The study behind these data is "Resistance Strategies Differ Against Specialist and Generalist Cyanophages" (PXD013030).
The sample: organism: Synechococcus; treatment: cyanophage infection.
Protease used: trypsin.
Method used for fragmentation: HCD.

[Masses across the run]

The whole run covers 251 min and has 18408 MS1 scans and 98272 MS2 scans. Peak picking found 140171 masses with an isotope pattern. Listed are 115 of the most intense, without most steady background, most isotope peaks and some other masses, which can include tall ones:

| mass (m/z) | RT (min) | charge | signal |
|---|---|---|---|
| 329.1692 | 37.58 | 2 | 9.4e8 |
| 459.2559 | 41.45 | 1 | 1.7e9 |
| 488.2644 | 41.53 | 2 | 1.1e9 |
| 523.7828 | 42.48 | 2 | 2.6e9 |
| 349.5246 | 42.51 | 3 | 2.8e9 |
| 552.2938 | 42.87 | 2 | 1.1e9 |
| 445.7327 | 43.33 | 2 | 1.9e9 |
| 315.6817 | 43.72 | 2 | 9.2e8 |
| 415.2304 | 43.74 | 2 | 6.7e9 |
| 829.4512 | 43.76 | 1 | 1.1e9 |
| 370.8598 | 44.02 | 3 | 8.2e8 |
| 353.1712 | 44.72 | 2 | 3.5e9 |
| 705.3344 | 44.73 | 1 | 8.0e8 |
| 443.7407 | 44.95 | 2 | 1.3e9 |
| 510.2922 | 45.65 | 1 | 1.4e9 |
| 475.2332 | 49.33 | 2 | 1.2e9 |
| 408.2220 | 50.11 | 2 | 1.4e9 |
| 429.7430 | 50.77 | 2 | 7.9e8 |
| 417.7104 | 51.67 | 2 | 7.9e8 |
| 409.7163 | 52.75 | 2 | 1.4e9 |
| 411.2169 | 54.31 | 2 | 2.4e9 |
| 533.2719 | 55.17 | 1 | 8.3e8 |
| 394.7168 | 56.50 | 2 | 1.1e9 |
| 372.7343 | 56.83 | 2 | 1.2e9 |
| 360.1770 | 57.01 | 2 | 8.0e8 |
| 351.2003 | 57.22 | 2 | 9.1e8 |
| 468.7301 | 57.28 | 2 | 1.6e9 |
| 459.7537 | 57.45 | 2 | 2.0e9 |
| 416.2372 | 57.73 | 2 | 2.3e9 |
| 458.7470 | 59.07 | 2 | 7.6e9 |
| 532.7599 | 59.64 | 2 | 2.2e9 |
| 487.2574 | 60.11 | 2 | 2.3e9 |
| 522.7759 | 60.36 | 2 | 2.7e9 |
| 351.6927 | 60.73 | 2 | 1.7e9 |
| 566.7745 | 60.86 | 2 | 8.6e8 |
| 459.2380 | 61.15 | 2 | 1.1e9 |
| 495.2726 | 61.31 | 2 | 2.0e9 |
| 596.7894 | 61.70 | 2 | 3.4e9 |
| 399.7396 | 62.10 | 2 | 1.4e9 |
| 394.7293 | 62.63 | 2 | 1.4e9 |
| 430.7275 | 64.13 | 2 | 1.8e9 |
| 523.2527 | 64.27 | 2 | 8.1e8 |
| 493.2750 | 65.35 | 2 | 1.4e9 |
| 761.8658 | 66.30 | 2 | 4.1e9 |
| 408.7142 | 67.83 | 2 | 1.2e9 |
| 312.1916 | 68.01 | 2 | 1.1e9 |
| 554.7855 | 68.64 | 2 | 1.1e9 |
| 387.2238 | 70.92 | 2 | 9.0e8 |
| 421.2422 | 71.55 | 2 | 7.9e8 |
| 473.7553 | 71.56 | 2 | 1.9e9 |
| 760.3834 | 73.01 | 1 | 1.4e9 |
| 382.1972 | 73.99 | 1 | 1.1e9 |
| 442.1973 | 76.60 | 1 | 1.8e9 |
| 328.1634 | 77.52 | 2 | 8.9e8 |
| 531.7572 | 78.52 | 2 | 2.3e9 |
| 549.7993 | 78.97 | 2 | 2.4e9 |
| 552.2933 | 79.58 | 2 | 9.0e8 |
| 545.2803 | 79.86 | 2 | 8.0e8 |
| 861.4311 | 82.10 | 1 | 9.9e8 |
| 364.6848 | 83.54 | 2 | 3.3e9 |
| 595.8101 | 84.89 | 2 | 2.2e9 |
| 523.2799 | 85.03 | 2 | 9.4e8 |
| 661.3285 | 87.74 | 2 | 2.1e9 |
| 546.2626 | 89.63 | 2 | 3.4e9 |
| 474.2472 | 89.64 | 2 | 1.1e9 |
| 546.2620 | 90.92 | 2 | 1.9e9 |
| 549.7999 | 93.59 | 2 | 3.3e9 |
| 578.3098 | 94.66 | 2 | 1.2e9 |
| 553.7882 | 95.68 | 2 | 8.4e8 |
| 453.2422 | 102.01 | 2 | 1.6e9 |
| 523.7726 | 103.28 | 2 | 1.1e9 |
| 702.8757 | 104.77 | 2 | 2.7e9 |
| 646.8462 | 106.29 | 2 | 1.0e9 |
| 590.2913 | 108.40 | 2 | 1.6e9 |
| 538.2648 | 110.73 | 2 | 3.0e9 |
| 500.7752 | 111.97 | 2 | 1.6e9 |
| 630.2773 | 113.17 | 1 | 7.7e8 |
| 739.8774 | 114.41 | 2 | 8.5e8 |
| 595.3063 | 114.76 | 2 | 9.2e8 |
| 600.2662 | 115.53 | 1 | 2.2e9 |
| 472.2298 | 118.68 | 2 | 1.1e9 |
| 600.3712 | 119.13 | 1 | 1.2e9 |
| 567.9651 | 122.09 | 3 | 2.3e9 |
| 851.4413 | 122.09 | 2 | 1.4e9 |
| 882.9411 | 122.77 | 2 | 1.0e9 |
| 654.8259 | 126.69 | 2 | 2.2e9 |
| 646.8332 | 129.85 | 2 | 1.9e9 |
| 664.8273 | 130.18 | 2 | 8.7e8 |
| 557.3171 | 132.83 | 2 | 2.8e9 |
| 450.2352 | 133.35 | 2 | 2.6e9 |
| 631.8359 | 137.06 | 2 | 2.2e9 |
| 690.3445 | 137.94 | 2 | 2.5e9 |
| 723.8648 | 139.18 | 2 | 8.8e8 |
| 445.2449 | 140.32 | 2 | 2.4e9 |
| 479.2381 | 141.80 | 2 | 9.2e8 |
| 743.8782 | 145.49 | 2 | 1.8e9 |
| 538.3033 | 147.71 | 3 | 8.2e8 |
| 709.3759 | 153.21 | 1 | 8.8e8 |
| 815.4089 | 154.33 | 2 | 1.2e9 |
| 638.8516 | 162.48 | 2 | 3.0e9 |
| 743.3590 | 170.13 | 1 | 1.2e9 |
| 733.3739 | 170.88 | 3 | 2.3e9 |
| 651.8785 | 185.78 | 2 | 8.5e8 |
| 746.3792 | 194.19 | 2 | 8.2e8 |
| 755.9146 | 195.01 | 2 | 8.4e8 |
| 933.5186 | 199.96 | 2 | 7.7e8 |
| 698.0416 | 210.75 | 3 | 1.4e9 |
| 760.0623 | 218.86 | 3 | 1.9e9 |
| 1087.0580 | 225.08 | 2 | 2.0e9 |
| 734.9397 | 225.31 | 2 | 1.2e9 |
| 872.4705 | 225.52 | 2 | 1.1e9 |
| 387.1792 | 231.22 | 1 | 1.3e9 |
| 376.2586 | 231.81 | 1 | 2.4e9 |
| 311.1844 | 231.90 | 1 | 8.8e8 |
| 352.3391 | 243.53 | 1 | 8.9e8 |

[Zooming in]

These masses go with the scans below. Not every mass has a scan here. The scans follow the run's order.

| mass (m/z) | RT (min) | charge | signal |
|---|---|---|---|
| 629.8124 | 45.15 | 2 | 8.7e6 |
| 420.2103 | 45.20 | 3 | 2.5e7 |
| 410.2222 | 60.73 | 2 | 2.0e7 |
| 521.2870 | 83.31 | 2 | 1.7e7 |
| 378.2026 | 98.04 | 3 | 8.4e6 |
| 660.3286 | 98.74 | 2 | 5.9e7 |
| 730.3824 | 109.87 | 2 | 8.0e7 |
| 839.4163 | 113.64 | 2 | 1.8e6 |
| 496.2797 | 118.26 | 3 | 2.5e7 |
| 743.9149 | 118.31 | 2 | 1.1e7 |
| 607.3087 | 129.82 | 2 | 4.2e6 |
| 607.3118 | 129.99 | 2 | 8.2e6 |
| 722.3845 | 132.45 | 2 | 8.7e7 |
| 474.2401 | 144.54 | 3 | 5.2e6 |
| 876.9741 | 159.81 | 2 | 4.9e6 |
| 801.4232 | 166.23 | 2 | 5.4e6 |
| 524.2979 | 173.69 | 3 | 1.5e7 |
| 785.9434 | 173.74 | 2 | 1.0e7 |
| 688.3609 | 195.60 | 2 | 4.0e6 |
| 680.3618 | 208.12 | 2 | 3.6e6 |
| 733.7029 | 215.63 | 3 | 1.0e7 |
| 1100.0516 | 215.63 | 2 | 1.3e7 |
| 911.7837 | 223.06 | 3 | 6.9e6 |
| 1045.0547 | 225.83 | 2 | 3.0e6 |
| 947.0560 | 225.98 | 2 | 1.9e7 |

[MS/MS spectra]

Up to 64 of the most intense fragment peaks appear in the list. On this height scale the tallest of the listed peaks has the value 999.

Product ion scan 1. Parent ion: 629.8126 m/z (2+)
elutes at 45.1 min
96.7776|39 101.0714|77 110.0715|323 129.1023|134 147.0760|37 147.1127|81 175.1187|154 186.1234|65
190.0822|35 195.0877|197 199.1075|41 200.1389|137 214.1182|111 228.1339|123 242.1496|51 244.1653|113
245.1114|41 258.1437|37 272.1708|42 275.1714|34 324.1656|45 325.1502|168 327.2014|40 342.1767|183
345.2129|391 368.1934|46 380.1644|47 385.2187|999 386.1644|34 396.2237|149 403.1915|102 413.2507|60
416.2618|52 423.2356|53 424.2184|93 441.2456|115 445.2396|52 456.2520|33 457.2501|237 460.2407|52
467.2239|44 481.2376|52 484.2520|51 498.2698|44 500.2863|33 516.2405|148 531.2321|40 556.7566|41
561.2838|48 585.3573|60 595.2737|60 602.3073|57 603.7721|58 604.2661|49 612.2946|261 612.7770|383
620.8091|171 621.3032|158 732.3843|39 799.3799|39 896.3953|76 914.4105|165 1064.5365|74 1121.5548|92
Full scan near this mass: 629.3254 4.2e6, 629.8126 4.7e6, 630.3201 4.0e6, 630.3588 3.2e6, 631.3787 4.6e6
Top hit: HGGGAFSGKDPTK
Estimated probability: 99%
Assigned peaks: 110.07 = imm(H) | 129.10 = y1-H2O+ | 147.11 = y1+ | 195.09 = b2+ | 327.20 = y3-H2O+ | 345.21 = y3+ | 380.16 = b5+ | 460.24 = y4+ | 556.76 = b12++ | 561.28 = y12++ | 620.81 = precursor-H2O++ | 621.30 = precursor-NH3++ | 732.38 = y7+ | 799.38 = b9+ | 896.40 = b10-H2O+ | 914.41 = b10+ | 1064.54 = y11+ | 1121.55 = y12+

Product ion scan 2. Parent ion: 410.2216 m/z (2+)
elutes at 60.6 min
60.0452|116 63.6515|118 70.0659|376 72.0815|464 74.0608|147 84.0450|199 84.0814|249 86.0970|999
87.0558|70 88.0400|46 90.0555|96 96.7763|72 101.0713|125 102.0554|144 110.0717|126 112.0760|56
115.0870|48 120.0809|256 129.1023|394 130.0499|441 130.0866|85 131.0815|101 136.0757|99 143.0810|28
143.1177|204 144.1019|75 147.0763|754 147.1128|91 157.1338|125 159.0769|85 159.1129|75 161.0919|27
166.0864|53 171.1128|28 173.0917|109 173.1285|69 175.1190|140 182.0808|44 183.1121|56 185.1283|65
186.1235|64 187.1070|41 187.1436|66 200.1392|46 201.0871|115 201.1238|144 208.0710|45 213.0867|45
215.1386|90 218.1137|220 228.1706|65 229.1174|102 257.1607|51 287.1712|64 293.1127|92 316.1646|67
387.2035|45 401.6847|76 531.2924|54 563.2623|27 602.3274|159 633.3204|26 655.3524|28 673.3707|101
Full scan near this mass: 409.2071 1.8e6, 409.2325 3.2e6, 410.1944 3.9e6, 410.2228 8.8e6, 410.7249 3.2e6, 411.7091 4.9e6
Top hit: KGTPFAAQ
Estimated probability: 95%
Assigned peaks: 70.07 = imm(P) | 74.06 = imm(T) | 84.05 = imm(Q-NH3) | 84.08 = imm(K-NH3) | 101.07 = imm(Q) | 120.08 = imm(F) | 130.05 = y1-NH3+ | 147.08 = y1+ | 186.12 = b2+ | 201.09 = y2-NH3+ | 218.11 = y2+ | 287.17 = b3+ | 316.16 = internal PFA | 387.20 = internal PFAA | 531.29 = b5+ | 602.33 = b6+ | 655.35 = b7-H2O+ | 673.37 = b7+

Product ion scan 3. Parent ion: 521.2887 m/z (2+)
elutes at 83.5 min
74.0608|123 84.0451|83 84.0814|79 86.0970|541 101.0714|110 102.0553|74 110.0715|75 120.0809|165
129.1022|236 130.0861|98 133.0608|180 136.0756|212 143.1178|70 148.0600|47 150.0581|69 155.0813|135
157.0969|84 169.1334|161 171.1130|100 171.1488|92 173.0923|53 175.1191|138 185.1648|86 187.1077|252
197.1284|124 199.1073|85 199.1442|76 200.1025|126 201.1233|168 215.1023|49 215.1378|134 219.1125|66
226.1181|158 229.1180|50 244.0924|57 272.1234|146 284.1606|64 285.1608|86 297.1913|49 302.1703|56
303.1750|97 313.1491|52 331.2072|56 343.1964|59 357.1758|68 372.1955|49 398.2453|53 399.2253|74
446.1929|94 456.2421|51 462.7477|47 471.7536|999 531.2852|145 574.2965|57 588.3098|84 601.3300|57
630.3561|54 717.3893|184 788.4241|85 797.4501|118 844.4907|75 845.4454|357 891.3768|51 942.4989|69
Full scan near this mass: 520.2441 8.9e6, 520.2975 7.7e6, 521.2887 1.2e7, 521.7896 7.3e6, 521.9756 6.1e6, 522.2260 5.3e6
Top hit: VPGASVAEGVR
Estimated probability: 99%
Assigned peaks: 84.05 = imm(E-H2O) | 102.06 = imm(E) | 169.13 = a2+ | 175.12 = y1+ | 197.13 = b2+ | 226.12 = internal PGA | 313.15 = internal PGAS | 331.21 = y3+ | 357.18 = internal VAEG | 462.75 = y10-H2O++ | 471.75 = y10++ | 531.29 = y5+ | 630.36 = y6+ | 717.39 = y7+ | 788.42 = y8+ | 845.45 = y9+ | 942.50 = y10+

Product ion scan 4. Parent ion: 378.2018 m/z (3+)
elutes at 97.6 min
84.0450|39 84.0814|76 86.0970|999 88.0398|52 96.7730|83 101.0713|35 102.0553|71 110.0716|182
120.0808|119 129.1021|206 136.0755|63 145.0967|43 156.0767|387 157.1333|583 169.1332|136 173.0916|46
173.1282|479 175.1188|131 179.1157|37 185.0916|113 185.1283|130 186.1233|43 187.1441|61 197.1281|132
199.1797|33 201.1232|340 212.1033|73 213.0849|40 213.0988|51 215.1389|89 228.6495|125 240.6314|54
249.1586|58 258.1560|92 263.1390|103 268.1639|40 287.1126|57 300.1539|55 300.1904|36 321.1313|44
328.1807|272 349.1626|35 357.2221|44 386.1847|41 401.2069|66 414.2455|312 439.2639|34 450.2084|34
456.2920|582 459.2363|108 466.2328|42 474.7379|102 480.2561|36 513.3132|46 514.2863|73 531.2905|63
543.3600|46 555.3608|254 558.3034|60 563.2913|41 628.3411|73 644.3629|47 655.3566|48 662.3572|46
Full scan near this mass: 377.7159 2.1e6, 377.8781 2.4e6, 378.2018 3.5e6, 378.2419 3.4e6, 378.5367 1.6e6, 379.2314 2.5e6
Top hit: AIPNTHLVMH
Estimated probability: 60%
Not ruled out: something unlisted 40%
Assigned peaks: 86.10 = imm(L/I) | 110.07 = imm(H) | 156.08 = y1+ | 157.13 = a2+ | 185.13 = b2+ | 386.18 = y3+ | 450.21 = internal PNTH | 474.74 = y8++ | 480.26 = b9-H2O++ | 563.29 = internal PNTHL | 662.36 = internal PNTHLV

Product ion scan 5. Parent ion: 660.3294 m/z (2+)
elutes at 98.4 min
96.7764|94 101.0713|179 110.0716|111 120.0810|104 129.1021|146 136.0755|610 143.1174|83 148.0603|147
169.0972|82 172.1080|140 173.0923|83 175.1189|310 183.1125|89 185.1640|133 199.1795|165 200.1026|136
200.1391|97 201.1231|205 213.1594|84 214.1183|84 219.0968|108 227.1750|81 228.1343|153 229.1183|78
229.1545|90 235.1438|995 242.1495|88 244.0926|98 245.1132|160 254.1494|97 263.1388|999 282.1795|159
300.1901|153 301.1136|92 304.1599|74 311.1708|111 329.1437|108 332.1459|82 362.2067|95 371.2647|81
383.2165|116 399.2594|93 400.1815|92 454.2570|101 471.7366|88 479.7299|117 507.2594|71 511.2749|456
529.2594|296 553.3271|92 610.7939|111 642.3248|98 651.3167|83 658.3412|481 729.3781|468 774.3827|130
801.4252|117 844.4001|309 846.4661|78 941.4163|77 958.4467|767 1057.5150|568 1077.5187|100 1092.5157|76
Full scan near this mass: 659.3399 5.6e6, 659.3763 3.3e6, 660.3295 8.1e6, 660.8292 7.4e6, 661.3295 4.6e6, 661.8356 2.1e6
Top hit: VYVNDAFGAAHR
Estimated probability: 99%
Assigned peaks: 110.07 = imm(H) | 120.08 = imm(F) | 136.08 = imm(Y) | 175.12 = y1+ | 200.10 = internal GAA | 214.12 = internal VN | 235.14 = a2+ | 263.14 = b2+ | 301.11 = internal NDA | 329.14 = internal VND | 362.21 = b3+ | 383.22 = y3+ | 400.18 = internal VNDA | 479.73 = y9++ | 511.27 = y5+ | 529.26 = y10++ | 610.79 = y11++ | 651.32 = precursor-H2O++ | 658.34 = y6+ | 729.38 = y7+ | 844.40 = y8+ | 941.42 = y9-NH3+ | 958.45 = y9+ | 1057.52 = y10+

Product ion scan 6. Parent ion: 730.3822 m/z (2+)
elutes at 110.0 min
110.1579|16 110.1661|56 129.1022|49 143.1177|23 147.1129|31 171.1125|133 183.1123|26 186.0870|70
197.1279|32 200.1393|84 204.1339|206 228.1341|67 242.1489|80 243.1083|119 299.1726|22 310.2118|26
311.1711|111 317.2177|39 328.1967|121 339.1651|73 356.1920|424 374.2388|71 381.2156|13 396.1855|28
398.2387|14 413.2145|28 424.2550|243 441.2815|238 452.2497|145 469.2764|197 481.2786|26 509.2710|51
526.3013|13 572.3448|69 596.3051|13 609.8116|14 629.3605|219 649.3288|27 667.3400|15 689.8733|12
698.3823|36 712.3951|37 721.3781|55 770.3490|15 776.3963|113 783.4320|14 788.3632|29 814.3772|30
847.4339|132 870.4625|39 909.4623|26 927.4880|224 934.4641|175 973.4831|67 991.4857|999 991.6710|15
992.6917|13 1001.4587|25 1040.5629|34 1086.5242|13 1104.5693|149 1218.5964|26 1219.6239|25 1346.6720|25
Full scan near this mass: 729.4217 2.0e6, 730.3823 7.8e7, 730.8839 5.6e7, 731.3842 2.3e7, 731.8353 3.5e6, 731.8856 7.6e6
Top hit: LGANIGSAM[Oxidation]GPTGLGK
Estimated probability: 99%
Assigned peaks: 129.10 = y1-H2O+ | 143.12 = a2+ | 147.11 = y1+ | 171.11 = b2+ | 186.09 = internal AN | 200.14 = internal NI-CO | 204.13 = y2+ | 228.13 = internal NI | 242.15 = b3+ | 243.11 = internal GAN | 299.17 = internal ANI | 317.22 = y3+ | 328.20 = a4+ | 339.17 = b4-NH3+ | 356.19 = b4+ | 374.24 = y4+ | 441.28 = a5+ | 452.25 = b5-NH3+ | 469.28 = b5+ | 509.27 = b6-NH3+ | 526.30 = b6+ | 572.34 = y6+ | 596.31 = b7-NH3+ | 609.81 = y13++ | 629.36 = y7+ | 667.34 = b8-NH3+ | 698.38 = precursor-CH4SO++ | 712.40 = y8-CH4SO+ | 721.38 = precursor-H2O++ | 776.40 = y8+ | 783.43 = y9-CH4SO+ | 814.38 = b9-NH3+ | 847.43 = y9+ | 870.46 = y10-CH4SO+ | 927.49 = y11-CH4SO+ | 934.46 = y10+ | 973.48 = y11-H2O+ | 991.49 = y11+ | 1086.52 = b12+ | 1104.57 = y12+ | 1346.67 = y15+

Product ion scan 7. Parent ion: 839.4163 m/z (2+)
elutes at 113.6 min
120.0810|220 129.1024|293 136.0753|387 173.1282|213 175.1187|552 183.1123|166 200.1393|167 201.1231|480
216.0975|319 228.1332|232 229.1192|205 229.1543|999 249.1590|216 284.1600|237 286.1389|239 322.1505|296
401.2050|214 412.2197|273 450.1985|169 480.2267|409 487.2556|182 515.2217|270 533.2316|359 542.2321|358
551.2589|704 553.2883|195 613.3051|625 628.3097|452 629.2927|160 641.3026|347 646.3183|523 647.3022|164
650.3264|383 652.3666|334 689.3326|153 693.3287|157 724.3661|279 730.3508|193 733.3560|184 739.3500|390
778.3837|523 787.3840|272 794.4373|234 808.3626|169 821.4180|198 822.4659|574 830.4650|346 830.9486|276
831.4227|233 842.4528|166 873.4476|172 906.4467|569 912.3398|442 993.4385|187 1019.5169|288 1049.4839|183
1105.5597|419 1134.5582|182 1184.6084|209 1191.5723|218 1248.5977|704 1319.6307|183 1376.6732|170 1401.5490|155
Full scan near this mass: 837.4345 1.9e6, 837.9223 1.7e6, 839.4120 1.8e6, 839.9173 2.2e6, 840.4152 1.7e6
Top hit: VTTGAGGDIQQVASM[Oxidation]AR
Estimated probability: 99%
Assigned peaks: 173.13 = a2+ | 175.12 = y1+ | 183.11 = b2-H2O+ | 201.12 = b2+ | 284.16 = b3-H2O+ | 286.14 = internal GDI | 412.22 = b5-H2O+ | 480.23 = y4+ | 487.26 = b6+ | 551.26 = y5+ | 650.33 = y6+ | 730.35 = y15-H2O++ | 739.35 = y15++ | 778.38 = y7+ | 906.45 = y8+ | 1019.52 = y9+ | 1134.56 = y10+ | 1191.57 = y11+ | 1248.60 = y12+ | 1319.63 = y13+ | 1376.67 = y14+

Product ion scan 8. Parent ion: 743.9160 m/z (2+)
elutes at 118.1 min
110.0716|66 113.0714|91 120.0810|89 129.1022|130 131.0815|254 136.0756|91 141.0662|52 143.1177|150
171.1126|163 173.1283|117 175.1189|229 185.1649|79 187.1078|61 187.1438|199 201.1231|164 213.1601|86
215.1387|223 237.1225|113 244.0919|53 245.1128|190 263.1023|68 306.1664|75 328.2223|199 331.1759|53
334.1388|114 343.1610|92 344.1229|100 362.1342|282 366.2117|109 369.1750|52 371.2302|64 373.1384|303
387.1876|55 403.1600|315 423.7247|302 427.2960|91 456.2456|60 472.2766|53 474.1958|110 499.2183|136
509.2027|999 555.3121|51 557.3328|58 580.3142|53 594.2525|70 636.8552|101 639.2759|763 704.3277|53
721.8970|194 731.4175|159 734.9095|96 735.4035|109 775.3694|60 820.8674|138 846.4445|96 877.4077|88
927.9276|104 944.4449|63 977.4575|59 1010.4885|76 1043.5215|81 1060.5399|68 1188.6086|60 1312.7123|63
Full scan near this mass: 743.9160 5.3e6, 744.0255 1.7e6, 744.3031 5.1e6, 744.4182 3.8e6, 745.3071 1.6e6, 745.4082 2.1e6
Top hit: TILVVDDEASIRR
Estimated probability: 99%
Assigned peaks: 175.12 = y1+ | 187.14 = a2+ | 215.14 = b2+ | 328.22 = b3+ | 366.21 = y6++ | 423.72 = y7++ | 427.30 = b4+ | 580.31 = y10++ | 636.86 = y11++ | 731.42 = y6+ | 734.91 = precursor-H2O++ | 735.40 = precursor-NH3++ | 846.44 = y7+ | 944.44 = y8-NH3+ | 1043.52 = b10+ | 1060.54 = y9+ | 1312.71 = b12+

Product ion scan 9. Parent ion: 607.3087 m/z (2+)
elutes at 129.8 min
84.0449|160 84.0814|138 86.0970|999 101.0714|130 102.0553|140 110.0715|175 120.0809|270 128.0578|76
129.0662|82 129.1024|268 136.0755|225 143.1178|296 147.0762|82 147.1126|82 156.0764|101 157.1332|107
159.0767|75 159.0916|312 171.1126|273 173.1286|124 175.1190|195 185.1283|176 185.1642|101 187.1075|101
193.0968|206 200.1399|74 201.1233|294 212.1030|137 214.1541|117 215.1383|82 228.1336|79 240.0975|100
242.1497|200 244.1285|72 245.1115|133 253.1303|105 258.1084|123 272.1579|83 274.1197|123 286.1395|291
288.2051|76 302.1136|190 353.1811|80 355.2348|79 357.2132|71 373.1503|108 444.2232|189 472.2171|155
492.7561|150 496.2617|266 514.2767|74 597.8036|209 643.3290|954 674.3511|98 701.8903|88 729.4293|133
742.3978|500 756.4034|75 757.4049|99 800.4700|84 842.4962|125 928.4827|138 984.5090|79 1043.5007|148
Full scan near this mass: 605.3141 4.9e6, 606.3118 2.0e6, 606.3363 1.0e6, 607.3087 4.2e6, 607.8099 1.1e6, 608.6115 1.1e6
Top hit: VADWVFSRPH
Estimated probability: 99%
Assigned peaks: 110.07 = imm(H) | 120.08 = imm(F) | 143.12 = a2+ | 156.08 = y1+ | 159.09 = imm(W) | 171.11 = b2+ | 253.13 = y2+ | 286.14 = b3+ | 373.15 = internal ADW | 444.22 = a4+ | 472.22 = b4+ | 496.26 = y4+ | 643.33 = y5+ | 742.40 = y6+ | 928.48 = y7+ | 1043.50 = y8+

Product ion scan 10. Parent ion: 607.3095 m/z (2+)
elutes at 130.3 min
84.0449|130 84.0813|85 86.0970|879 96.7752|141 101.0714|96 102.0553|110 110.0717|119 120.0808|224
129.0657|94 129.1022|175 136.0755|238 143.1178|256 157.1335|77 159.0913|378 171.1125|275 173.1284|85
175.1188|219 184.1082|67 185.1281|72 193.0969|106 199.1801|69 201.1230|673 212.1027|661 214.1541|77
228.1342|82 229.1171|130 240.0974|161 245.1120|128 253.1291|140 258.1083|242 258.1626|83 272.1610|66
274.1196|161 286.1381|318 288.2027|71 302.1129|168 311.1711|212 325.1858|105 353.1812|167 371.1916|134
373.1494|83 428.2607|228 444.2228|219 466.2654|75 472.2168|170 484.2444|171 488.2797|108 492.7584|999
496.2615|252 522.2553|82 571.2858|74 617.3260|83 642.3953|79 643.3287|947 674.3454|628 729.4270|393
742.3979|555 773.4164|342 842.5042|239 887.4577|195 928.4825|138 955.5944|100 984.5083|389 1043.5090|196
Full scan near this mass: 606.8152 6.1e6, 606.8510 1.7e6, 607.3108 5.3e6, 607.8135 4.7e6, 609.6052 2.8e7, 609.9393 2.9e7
Same precursor as scan 9 and at about the same time. Shared peaks include scan 9's b3+, b4+, y2+, y4+, y5+, y6+, y7+ and y8+.
Top hit: VADWVFSRPH
Estimated probability: 99%
Assigned peaks: 110.07 = imm(H) | 120.08 = imm(F) | 143.12 = a2+ | 159.09 = imm(W) | 171.11 = b2+ | 253.13 = y2+ | 286.14 = b3+ | 373.15 = internal ADW | 444.22 = a4+ | 472.22 = b4+ | 496.26 = y4+ | 522.26 = y8++ | 571.29 = b5+ | 643.33 = y5+ | 742.40 = y6+ | 928.48 = y7+ | 1043.51 = y8+

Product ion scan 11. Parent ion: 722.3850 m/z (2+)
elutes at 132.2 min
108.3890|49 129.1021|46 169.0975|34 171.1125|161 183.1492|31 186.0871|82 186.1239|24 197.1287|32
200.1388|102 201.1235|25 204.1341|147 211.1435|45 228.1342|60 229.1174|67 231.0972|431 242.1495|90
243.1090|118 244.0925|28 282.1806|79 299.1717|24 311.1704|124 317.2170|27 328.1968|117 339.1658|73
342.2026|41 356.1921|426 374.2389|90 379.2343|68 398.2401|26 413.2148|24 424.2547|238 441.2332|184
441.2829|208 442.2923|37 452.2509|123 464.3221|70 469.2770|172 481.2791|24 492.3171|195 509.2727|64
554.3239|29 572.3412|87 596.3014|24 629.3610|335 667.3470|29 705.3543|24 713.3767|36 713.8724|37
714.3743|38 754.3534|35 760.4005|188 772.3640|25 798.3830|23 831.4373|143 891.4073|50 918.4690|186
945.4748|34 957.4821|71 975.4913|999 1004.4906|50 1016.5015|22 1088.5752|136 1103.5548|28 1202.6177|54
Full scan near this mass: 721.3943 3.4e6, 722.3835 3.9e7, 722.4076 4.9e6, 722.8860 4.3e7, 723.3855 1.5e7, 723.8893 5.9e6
Relative to scan 6, this peptide measures about 15.99 Da lighter. Shared peaks include scan 6's b3+, b4+, b5+, y2+, y3+, y4+, y6+ and y7+. Shifted by that mass: scan 6's y8+ to 760.40, y9+ to 831.44, y10+ to 918.47, y11+ to 975.49, y12+ to 1088.58.
Top hit: LGANIGSAMGPTGLGK
Estimated probability: 99%
Assigned peaks: 129.10 = y1-H2O+ | 171.11 = b2+ | 186.09 = internal AN | 186.12 = y2-H2O+ | 200.14 = internal NI-CO | 204.13 = y2+ | 228.13 = internal NI | 242.15 = b3+ | 243.11 = internal GAN | 299.17 = internal ANI | 317.22 = y3+ | 328.20 = a4+ | 339.17 = b4-NH3+ | 356.19 = b4+ | 374.24 = y4+ | 441.28 = a5+ | 452.25 = b5-NH3+ | 469.28 = b5+ | 509.27 = b6-NH3+ | 554.32 = y6-H2O+ | 572.34 = y6+ | 596.30 = b7-NH3+ | 629.36 = y7+ | 713.38 = precursor-H2O++ | 713.87 = precursor-NH3++ | 714.37 = precursor-NH3++ M+1 | 760.40 = y8+ | 798.38 = b9-NH3+ | 831.44 = y9+ | 918.47 = y10+ | 957.48 = y11-H2O+ | 975.49 = y11+ | 1088.58 = y12+ | 1202.62 = y13+

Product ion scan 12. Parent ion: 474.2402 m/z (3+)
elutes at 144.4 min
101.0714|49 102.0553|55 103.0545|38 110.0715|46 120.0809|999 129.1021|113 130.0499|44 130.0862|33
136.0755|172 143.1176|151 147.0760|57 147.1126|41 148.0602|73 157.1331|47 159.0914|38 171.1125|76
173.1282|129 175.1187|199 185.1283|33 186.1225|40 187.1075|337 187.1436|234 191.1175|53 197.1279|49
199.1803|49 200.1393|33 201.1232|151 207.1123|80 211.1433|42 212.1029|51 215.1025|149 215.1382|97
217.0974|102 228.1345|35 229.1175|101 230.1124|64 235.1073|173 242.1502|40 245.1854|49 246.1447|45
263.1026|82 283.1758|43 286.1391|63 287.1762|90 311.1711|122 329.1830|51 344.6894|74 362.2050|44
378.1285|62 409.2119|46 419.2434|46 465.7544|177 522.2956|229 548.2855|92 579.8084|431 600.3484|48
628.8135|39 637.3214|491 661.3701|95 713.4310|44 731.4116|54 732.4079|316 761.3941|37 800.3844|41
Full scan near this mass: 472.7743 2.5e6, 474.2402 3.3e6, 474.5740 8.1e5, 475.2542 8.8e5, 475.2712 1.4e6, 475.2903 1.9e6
Top hit: FDDILEDRLER
Estimated probability: 99%
Assigned peaks: 102.06 = imm(E) | 120.08 = imm(F) | 175.12 = y1+ | 201.12 = internal DI-CO | 229.12 = internal DI | 235.11 = a2+ | 263.10 = b2+ | 287.18 = y4++ | 344.69 = y5++ | 378.13 = b3+ | 409.21 = y6++ | 465.75 = y7++ | 522.30 = y8++ | 579.81 = y9++ | 628.81 = y10-NH3++ | 637.32 = y10++ | 800.38 = y6-NH3+

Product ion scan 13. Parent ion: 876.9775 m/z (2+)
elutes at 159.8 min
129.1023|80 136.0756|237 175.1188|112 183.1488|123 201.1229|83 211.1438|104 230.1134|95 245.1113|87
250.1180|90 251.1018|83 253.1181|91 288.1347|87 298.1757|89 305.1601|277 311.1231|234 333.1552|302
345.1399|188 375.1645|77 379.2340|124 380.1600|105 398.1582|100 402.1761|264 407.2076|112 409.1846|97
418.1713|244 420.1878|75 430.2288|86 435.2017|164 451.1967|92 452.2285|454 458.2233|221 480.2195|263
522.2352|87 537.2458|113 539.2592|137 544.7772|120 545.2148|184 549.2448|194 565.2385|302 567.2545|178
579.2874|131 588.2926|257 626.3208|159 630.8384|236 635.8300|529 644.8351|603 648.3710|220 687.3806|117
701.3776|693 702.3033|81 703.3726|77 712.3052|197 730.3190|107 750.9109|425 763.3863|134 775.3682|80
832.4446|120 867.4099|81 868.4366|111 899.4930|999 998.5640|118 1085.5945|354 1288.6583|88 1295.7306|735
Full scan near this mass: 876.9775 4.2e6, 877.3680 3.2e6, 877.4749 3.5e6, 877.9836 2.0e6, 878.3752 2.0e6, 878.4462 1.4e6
Top hit: IDTGAPISVPVGEATLGR
Estimated probability: 90%
Assigned peaks: 175.12 = y1+ | 201.12 = a2+ | 230.11 = internal TGA | 298.18 = internal PIS | 345.14 = internal DTGA | 430.23 = a5+ | 458.22 = b5+ | 648.37 = y13++ | 703.37 = y7+ | 899.49 = y9+ | 998.56 = y10+ | 1085.59 = y11+ | 1295.73 = y13+

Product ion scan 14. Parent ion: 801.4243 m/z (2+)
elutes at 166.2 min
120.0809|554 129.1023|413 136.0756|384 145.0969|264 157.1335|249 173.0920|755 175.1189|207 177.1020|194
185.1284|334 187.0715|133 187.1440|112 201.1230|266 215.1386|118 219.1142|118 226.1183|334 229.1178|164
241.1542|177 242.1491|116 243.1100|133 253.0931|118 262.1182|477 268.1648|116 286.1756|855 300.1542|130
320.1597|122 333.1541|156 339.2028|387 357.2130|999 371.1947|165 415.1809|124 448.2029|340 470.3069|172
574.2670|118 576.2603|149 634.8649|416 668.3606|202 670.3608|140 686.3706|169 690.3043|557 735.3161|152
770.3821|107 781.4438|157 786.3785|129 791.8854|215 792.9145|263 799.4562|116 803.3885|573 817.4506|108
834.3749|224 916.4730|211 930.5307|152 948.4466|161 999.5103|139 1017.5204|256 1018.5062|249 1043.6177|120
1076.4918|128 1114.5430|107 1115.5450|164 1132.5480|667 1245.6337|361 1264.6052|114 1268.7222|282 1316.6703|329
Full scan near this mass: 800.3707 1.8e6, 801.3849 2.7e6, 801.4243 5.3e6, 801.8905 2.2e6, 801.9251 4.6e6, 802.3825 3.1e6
Top hit: TAIAIDTILNQKGED
Estimated probability: 99%
Assigned peaks: 145.10 = a2+ | 157.13 = internal AI-CO | 173.09 = b2+ | 185.13 = internal AI | 187.07 = internal GE | 187.14 = internal TI-CO | 201.12 = internal ID-CO | 215.14 = internal TI | 229.12 = internal ID | 243.11 = internal NQ | 268.16 = b3-H2O+ | 286.18 = b3+ | 300.15 = internal AID | 339.20 = b4-H2O+ | 357.21 = b4+ | 448.20 = y4+ | 576.26 = y5+ | 668.36 = b7-H2O+ | 686.37 = b7+ | 690.30 = y6+ | 781.44 = b8-H2O+ | 792.91 = precursor-NH3++ | 799.46 = b8+ | 803.39 = y7+ | 916.47 = y8+ | 999.51 = y9-H2O+ | 1017.52 = y9+ | 1114.54 = y10-H2O+ | 1132.55 = y10+ | 1245.63 = y11+ | 1316.67 = y12+

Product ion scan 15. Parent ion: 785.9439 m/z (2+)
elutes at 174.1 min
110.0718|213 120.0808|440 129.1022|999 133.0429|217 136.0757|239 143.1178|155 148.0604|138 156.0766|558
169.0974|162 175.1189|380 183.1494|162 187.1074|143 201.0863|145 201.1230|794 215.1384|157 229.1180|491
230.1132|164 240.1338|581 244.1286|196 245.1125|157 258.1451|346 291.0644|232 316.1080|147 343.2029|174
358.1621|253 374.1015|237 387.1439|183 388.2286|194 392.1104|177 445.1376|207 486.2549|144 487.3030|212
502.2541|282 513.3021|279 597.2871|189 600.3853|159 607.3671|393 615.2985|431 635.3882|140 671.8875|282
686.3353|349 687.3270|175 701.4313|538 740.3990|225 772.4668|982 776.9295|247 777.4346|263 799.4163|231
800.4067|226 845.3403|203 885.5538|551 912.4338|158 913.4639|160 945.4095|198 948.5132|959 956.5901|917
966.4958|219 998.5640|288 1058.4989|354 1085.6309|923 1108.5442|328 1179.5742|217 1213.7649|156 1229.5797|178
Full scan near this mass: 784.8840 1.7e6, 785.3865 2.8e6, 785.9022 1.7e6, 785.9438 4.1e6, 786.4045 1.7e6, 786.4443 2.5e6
Top hit: DIEKEALATLVVNR
Estimated probability: 99%
Assigned peaks: 175.12 = y1+ | 201.09 = internal EA | 201.12 = a2+ | 215.14 = internal TL | 229.12 = b2+ | 240.13 = internal EK-H2O | 258.15 = internal EK | 358.16 = b3+ | 388.23 = y3+ | 486.25 = b4+ | 487.30 = y4+ | 597.29 = b5-H2O+ | 600.39 = y5+ | 607.37 = y11++ | 615.30 = b5+ | 671.89 = y12++ | 686.34 = b6+ | 701.43 = y6+ | 772.47 = y7+ | 777.43 = precursor-NH3++ | 799.42 = b7+ | 885.55 = y8+ | 956.59 = y9+ | 1085.63 = y10+

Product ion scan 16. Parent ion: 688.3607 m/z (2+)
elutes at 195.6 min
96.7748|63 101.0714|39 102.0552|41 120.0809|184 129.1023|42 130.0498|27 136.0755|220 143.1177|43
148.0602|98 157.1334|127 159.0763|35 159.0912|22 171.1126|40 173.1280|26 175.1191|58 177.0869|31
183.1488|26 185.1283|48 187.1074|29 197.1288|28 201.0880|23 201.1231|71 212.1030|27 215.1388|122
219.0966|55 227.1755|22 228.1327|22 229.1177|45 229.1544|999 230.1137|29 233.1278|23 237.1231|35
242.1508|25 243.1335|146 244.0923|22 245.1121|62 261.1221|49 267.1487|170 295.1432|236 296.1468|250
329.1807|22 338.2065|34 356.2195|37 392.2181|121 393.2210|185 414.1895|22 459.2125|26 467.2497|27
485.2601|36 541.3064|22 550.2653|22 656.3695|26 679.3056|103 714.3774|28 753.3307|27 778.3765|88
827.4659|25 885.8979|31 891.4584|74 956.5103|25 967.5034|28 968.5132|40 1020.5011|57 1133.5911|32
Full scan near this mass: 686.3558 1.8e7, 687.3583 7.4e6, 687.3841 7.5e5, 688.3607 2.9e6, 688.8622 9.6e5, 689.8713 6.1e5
Top hit: EIIELVEM[Oxidation]EVR
Estimated probability: 99%
Assigned peaks: 102.06 = a1+ | 175.12 = y1+ | 215.14 = a2+ | 243.13 = b2+ | 338.21 = b3-H2O+ | 356.22 = b3+ | 467.25 = b4-H2O+ | 485.26 = b4+ | 550.27 = y4+ | 679.31 = y5+ | 714.38 = y6-CH4SO+ | 778.38 = y6+ | 827.47 = y7-CH4SO+ | 891.46 = y7+ | 956.51 = y8-CH4SO+ | 1020.50 = y8+ | 1133.59 = y9+

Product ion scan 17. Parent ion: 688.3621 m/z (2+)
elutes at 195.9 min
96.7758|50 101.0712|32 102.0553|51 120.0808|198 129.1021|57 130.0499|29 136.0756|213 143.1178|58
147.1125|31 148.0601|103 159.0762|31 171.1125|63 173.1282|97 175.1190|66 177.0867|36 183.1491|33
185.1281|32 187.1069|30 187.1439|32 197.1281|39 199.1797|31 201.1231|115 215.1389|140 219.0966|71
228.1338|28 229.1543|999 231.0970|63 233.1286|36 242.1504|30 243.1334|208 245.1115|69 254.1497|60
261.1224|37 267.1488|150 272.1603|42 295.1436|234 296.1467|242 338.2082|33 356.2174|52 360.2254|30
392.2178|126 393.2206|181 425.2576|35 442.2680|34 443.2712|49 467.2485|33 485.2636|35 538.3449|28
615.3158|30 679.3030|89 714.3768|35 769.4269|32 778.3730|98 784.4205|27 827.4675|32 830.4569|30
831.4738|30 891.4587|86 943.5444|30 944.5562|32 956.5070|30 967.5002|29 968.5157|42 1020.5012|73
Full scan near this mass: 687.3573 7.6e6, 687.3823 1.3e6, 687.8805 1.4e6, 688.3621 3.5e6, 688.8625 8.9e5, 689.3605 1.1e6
The same precursor as scan 16 and at about the same time. Shared peaks include scan 16's b2+, b3+, b4+, y1+, y5+, y6+, y7+ and y8+.
Top hit: EIIELVEM[Oxidation]EVR
Estimated probability: 99%
Assigned peaks: 102.06 = a1+ | 175.12 = y1+ | 215.14 = a2+ | 243.13 = b2+ | 338.21 = b3-H2O+ | 356.22 = b3+ | 467.25 = b4-H2O+ | 485.26 = b4+ | 679.30 = y5+ | 714.38 = y6-CH4SO+ | 778.37 = y6+ | 891.46 = y7+ | 956.51 = y8-CH4SO+ | 1020.50 = y8+

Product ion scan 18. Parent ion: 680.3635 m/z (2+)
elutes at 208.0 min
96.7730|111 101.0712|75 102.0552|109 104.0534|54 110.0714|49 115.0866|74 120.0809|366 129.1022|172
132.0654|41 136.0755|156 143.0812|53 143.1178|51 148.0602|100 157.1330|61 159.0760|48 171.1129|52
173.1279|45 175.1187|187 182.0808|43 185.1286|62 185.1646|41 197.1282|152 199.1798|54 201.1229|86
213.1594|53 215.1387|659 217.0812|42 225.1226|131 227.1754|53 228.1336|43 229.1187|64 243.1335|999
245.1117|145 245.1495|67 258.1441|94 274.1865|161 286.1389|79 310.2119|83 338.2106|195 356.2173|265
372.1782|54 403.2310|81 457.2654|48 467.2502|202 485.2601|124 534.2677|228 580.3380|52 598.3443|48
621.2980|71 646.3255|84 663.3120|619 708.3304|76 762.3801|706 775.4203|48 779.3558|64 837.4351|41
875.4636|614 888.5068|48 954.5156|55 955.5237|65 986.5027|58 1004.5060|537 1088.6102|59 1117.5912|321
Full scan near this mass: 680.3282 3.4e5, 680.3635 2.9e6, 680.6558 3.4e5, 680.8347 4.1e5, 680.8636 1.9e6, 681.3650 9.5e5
Relative to scan 16, the neutral mass is about 15.99 Da lighter. The peaks in common include that scan's b2+, b3+, b4+ and y1+. Moved by the same mass: that scan's y4+ to 534.27, y5+ to 663.31, y6+ to 762.38, y7+ to 875.46, y8+ to 1004.51.
Top hit: EIIELVEMEVR
Estimated probability: 99%
Assigned peaks: 102.06 = a1+ | 104.05 = imm(M) | 175.12 = y1+ | 185.16 = internal LV-CO | 199.18 = internal II-CO | 201.12 = internal VE-CO | 213.16 = internal LV | 215.14 = a2+ | 225.12 = b2-H2O+ | 227.18 = internal II | 229.12 = internal VE | 243.13 = b2+ | 274.19 = y2+ | 338.21 = b3-H2O+ | 356.22 = b3+ | 403.23 = y3+ | 457.27 = a4+ | 467.25 = b4-H2O+ | 485.26 = b4+ | 534.27 = y4+ | 580.34 = b5-H2O+ | 598.34 = b5+ | 663.31 = y5+ | 762.38 = y6+ | 875.46 = y7+ | 986.50 = y8-H2O+ | 1004.51 = y8+ | 1117.59 = y9+

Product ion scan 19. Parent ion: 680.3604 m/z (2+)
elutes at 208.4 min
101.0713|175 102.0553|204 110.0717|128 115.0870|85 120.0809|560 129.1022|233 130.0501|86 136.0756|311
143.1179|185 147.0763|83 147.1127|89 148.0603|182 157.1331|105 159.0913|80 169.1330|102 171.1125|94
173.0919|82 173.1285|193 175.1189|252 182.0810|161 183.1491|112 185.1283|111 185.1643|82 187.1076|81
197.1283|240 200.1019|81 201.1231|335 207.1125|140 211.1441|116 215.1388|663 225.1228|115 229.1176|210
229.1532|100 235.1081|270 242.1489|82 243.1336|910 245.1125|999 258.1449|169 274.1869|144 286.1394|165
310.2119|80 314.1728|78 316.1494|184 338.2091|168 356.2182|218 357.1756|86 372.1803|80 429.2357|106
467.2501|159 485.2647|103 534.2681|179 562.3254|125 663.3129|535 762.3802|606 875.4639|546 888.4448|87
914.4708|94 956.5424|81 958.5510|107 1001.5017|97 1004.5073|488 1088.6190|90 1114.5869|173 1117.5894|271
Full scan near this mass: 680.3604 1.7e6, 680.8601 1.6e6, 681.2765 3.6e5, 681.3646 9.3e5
Same precursor as scan 18 and at about the same time. The peaks in common include that scan's y1+, y2+, y4+, y5+, y6+, y7+, y8+ and y9+.
Top hit: EIIELVEMEVR
Estimated probability: 99%
Assigned peaks: 102.06 = a1+ | 175.12 = y1+ | 201.12 = internal VE-CO | 215.14 = a2+ | 225.12 = b2-H2O+ | 229.12 = internal VE | 243.13 = b2+ | 274.19 = y2+ | 338.21 = b3-H2O+ | 356.22 = b3+ | 467.25 = b4-H2O+ | 485.26 = b4+ | 534.27 = y4+ | 663.31 = y5+ | 762.38 = y6+ | 875.46 = y7+ | 1004.51 = y8+ | 1117.59 = y9+

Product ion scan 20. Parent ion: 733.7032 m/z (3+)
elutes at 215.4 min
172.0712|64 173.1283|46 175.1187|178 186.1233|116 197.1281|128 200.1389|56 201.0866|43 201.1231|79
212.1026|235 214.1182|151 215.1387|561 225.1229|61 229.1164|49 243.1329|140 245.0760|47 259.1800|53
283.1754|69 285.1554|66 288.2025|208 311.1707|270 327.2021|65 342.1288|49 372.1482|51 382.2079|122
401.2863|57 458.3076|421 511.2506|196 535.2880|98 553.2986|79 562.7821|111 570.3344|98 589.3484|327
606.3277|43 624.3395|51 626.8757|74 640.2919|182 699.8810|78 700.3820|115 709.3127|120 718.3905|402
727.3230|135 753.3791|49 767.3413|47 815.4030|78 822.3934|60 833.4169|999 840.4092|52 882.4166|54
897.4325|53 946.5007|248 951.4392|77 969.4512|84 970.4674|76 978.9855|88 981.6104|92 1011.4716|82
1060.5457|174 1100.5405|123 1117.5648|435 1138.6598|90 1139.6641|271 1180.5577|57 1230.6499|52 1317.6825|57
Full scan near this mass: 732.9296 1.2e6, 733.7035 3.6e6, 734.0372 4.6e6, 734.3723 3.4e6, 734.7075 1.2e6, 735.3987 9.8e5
Top hit: EIPNVAEESLGNLDEMGIIR
Estimated probability: 99%
Assigned peaks: 172.07 = internal GN | 173.13 = internal SL-CO | 175.12 = y1+ | 186.12 = internal NV-CO | 201.09 = internal AE | 201.12 = internal SL | 212.10 = internal PN | 214.12 = internal NV | 215.14 = a2+ | 225.12 = b2-H2O+ | 229.12 = internal LD | 243.13 = b2+ | 245.08 = internal DE | 285.16 = internal NVA | 288.20 = y2+ | 311.17 = internal PNV | 382.21 = internal PNVA | 401.29 = y3+ | 458.31 = y4+ | 511.25 = internal PNVAE | 535.29 = b5-H2O+ | 553.30 = b5+ | 589.35 = y5+ | 606.33 = b6-H2O+ | 624.34 = b6+ | 640.29 = internal PNVAEE | 700.38 = y6-H2O+ | 718.39 = y6+ | 753.38 = b7+ | 815.40 = y7-H2O+ | 833.42 = y7+ | 882.42 = b8+ | 946.50 = y8+ | 951.44 = b9-H2O+ | 969.45 = b9+ | 970.47 = y18-NH3++ | 978.99 = y18++ | 1060.55 = y9+ | 1100.54 = y10-NH3+ | 1117.56 = y10+ | 1230.65 = y11+ | 1317.68 = y12+

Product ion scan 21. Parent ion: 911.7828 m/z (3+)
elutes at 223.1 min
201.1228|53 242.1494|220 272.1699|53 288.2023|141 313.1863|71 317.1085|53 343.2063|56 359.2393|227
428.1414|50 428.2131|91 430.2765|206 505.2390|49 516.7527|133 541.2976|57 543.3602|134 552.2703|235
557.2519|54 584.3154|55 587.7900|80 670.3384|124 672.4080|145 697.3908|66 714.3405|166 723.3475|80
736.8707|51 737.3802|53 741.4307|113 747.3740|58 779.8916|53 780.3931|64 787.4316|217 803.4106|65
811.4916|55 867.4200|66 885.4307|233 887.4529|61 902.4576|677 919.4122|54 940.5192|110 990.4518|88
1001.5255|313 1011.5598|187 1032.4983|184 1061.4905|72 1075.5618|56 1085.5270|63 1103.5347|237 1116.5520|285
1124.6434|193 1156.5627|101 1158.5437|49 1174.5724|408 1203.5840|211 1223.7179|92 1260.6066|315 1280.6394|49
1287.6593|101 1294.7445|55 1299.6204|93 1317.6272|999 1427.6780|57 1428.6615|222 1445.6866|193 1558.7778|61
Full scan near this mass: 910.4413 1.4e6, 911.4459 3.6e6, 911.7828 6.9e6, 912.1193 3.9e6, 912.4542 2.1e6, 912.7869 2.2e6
Top hit: LAGADLESQFAALEGGSDVDDELAALR
Estimated probability: 99%
Assigned peaks: 242.15 = b3+ | 288.20 = y2+ | 313.19 = b4+ | 317.11 = internal GGSD | 359.24 = y3+ | 428.21 = b5+ | 430.28 = y4+ | 541.30 = b6+ | 543.36 = y5+ | 670.34 = b7+ | 672.41 = y6+ | 787.43 = y7+ | 867.42 = b9-H2O+ | 885.43 = b9+ | 902.46 = y8+ | 1001.53 = y9+ | 1032.50 = b10+ | 1085.53 = b11-H2O+ | 1103.53 = b11+ | 1116.55 = y10+ | 1156.56 = b12-H2O+ | 1174.57 = b12+ | 1203.58 = y11+ | 1260.61 = y12+ | 1287.66 = b13+ | 1299.62 = y13-H2O+ | 1317.63 = y13+ | 1428.66 = y14-H2O+

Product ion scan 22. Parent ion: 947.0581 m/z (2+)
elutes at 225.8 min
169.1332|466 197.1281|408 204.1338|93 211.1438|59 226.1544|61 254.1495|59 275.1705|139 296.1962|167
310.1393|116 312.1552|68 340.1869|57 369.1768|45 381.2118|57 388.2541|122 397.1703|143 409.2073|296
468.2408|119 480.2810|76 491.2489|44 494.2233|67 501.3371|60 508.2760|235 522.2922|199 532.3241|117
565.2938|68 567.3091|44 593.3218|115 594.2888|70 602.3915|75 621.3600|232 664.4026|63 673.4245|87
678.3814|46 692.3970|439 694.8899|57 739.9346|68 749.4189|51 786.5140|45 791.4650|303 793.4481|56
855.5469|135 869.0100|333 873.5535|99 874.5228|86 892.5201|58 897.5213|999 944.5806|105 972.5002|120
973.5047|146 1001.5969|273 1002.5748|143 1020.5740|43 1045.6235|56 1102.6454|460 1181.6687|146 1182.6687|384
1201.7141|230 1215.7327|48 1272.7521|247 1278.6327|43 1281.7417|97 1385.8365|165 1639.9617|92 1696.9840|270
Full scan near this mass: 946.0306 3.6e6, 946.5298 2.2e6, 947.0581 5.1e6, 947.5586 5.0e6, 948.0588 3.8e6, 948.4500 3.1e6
Top hit: unidentified

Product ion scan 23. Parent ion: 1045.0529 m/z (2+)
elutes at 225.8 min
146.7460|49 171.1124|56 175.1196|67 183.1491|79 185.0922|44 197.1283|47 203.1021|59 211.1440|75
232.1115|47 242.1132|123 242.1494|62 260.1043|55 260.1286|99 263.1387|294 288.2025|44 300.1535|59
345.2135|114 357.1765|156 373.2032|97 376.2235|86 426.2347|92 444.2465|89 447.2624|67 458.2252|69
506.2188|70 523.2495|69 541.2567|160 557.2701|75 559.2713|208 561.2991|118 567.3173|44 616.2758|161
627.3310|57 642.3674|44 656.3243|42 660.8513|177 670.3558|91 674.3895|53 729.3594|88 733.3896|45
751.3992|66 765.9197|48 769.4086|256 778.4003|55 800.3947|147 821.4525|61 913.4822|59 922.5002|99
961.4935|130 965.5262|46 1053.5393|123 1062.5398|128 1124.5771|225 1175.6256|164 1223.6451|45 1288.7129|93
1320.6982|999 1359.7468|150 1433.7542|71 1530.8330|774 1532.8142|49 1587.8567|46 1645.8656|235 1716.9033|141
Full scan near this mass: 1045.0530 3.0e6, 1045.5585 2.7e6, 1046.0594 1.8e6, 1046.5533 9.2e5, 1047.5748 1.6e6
Top hit: TTGLADPLPVAMTFLGSELR
Estimated probability: 99%
Assigned peaks: 171.11 = internal GL | 175.12 = y1+ | 183.15 = internal PL-CO | 185.09 = b2-H2O+ | 197.13 = internal PV | 203.10 = b2+ | 211.14 = internal PL | 242.11 = b3-H2O+ | 242.15 = internal GLA | 288.20 = y2+ | 300.15 = internal LAD | 345.21 = a4+ | 357.18 = internal GLAD | 373.20 = b4+ | 426.23 = b5-H2O+ | 444.25 = b5+ | 541.26 = b6-H2O+ | 559.27 = b6+ | 561.30 = y5+ | 656.32 = b7+ | 660.85 = y12++ | 674.39 = y6+ | 751.40 = b8-H2O+ | 765.92 = y14++ | 769.41 = b8+ | 821.45 = y7+ | 922.50 = y8+ | 965.53 = b10+ | 1053.54 = y9+ | 1124.58 = y10+ | 1223.65 = y11+ | 1320.70 = y12+ | 1530.83 = y14+ | 1645.87 = y15+ | 1716.90 = y16+

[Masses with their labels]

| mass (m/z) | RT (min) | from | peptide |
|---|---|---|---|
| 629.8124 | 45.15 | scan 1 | HGGGAFSGKDPTK |
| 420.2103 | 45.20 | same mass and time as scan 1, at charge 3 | HGGGAFSGKDPTK |
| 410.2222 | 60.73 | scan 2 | KGTPFAAQ |
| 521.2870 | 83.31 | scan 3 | VPGASVAEGVR |
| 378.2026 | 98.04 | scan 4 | AIPNTHLVMH (uncertain) |
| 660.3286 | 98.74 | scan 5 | VYVNDAFGAAHR |
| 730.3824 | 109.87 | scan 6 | LGANIGSAM[Oxidation]GPTGLGK |
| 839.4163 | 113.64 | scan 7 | VTTGAGGDIQQVASM[Oxidation]AR |
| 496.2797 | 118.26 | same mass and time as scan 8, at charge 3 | TILVVDDEASIRR |
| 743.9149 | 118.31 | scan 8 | TILVVDDEASIRR |
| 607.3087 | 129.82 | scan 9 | VADWVFSRPH |
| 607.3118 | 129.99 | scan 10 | VADWVFSRPH |
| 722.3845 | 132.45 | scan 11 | LGANIGSAMGPTGLGK |
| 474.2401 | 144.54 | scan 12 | FDDILEDRLER |
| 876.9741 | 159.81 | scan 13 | IDTGAPISVPVGEATLGR |
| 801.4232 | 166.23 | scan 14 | TAIAIDTILNQKGED |
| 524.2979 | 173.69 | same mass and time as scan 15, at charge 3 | DIEKEALATLVVNR |
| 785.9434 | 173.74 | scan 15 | DIEKEALATLVVNR |
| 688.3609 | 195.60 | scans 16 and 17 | EIIELVEM[Oxidation]EVR |
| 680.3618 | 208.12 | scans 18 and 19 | EIIELVEMEVR |
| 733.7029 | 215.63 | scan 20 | EIPNVAEESLGNLDEMGIIR |
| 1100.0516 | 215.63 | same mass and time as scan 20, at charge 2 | EIPNVAEESLGNLDEMGIIR |
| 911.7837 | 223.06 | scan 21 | LAGADLESQFAALEGGSDVDDELAALR |
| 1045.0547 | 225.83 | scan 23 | TTGLADPLPVAMTFLGSELR |
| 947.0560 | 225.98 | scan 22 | unassigned |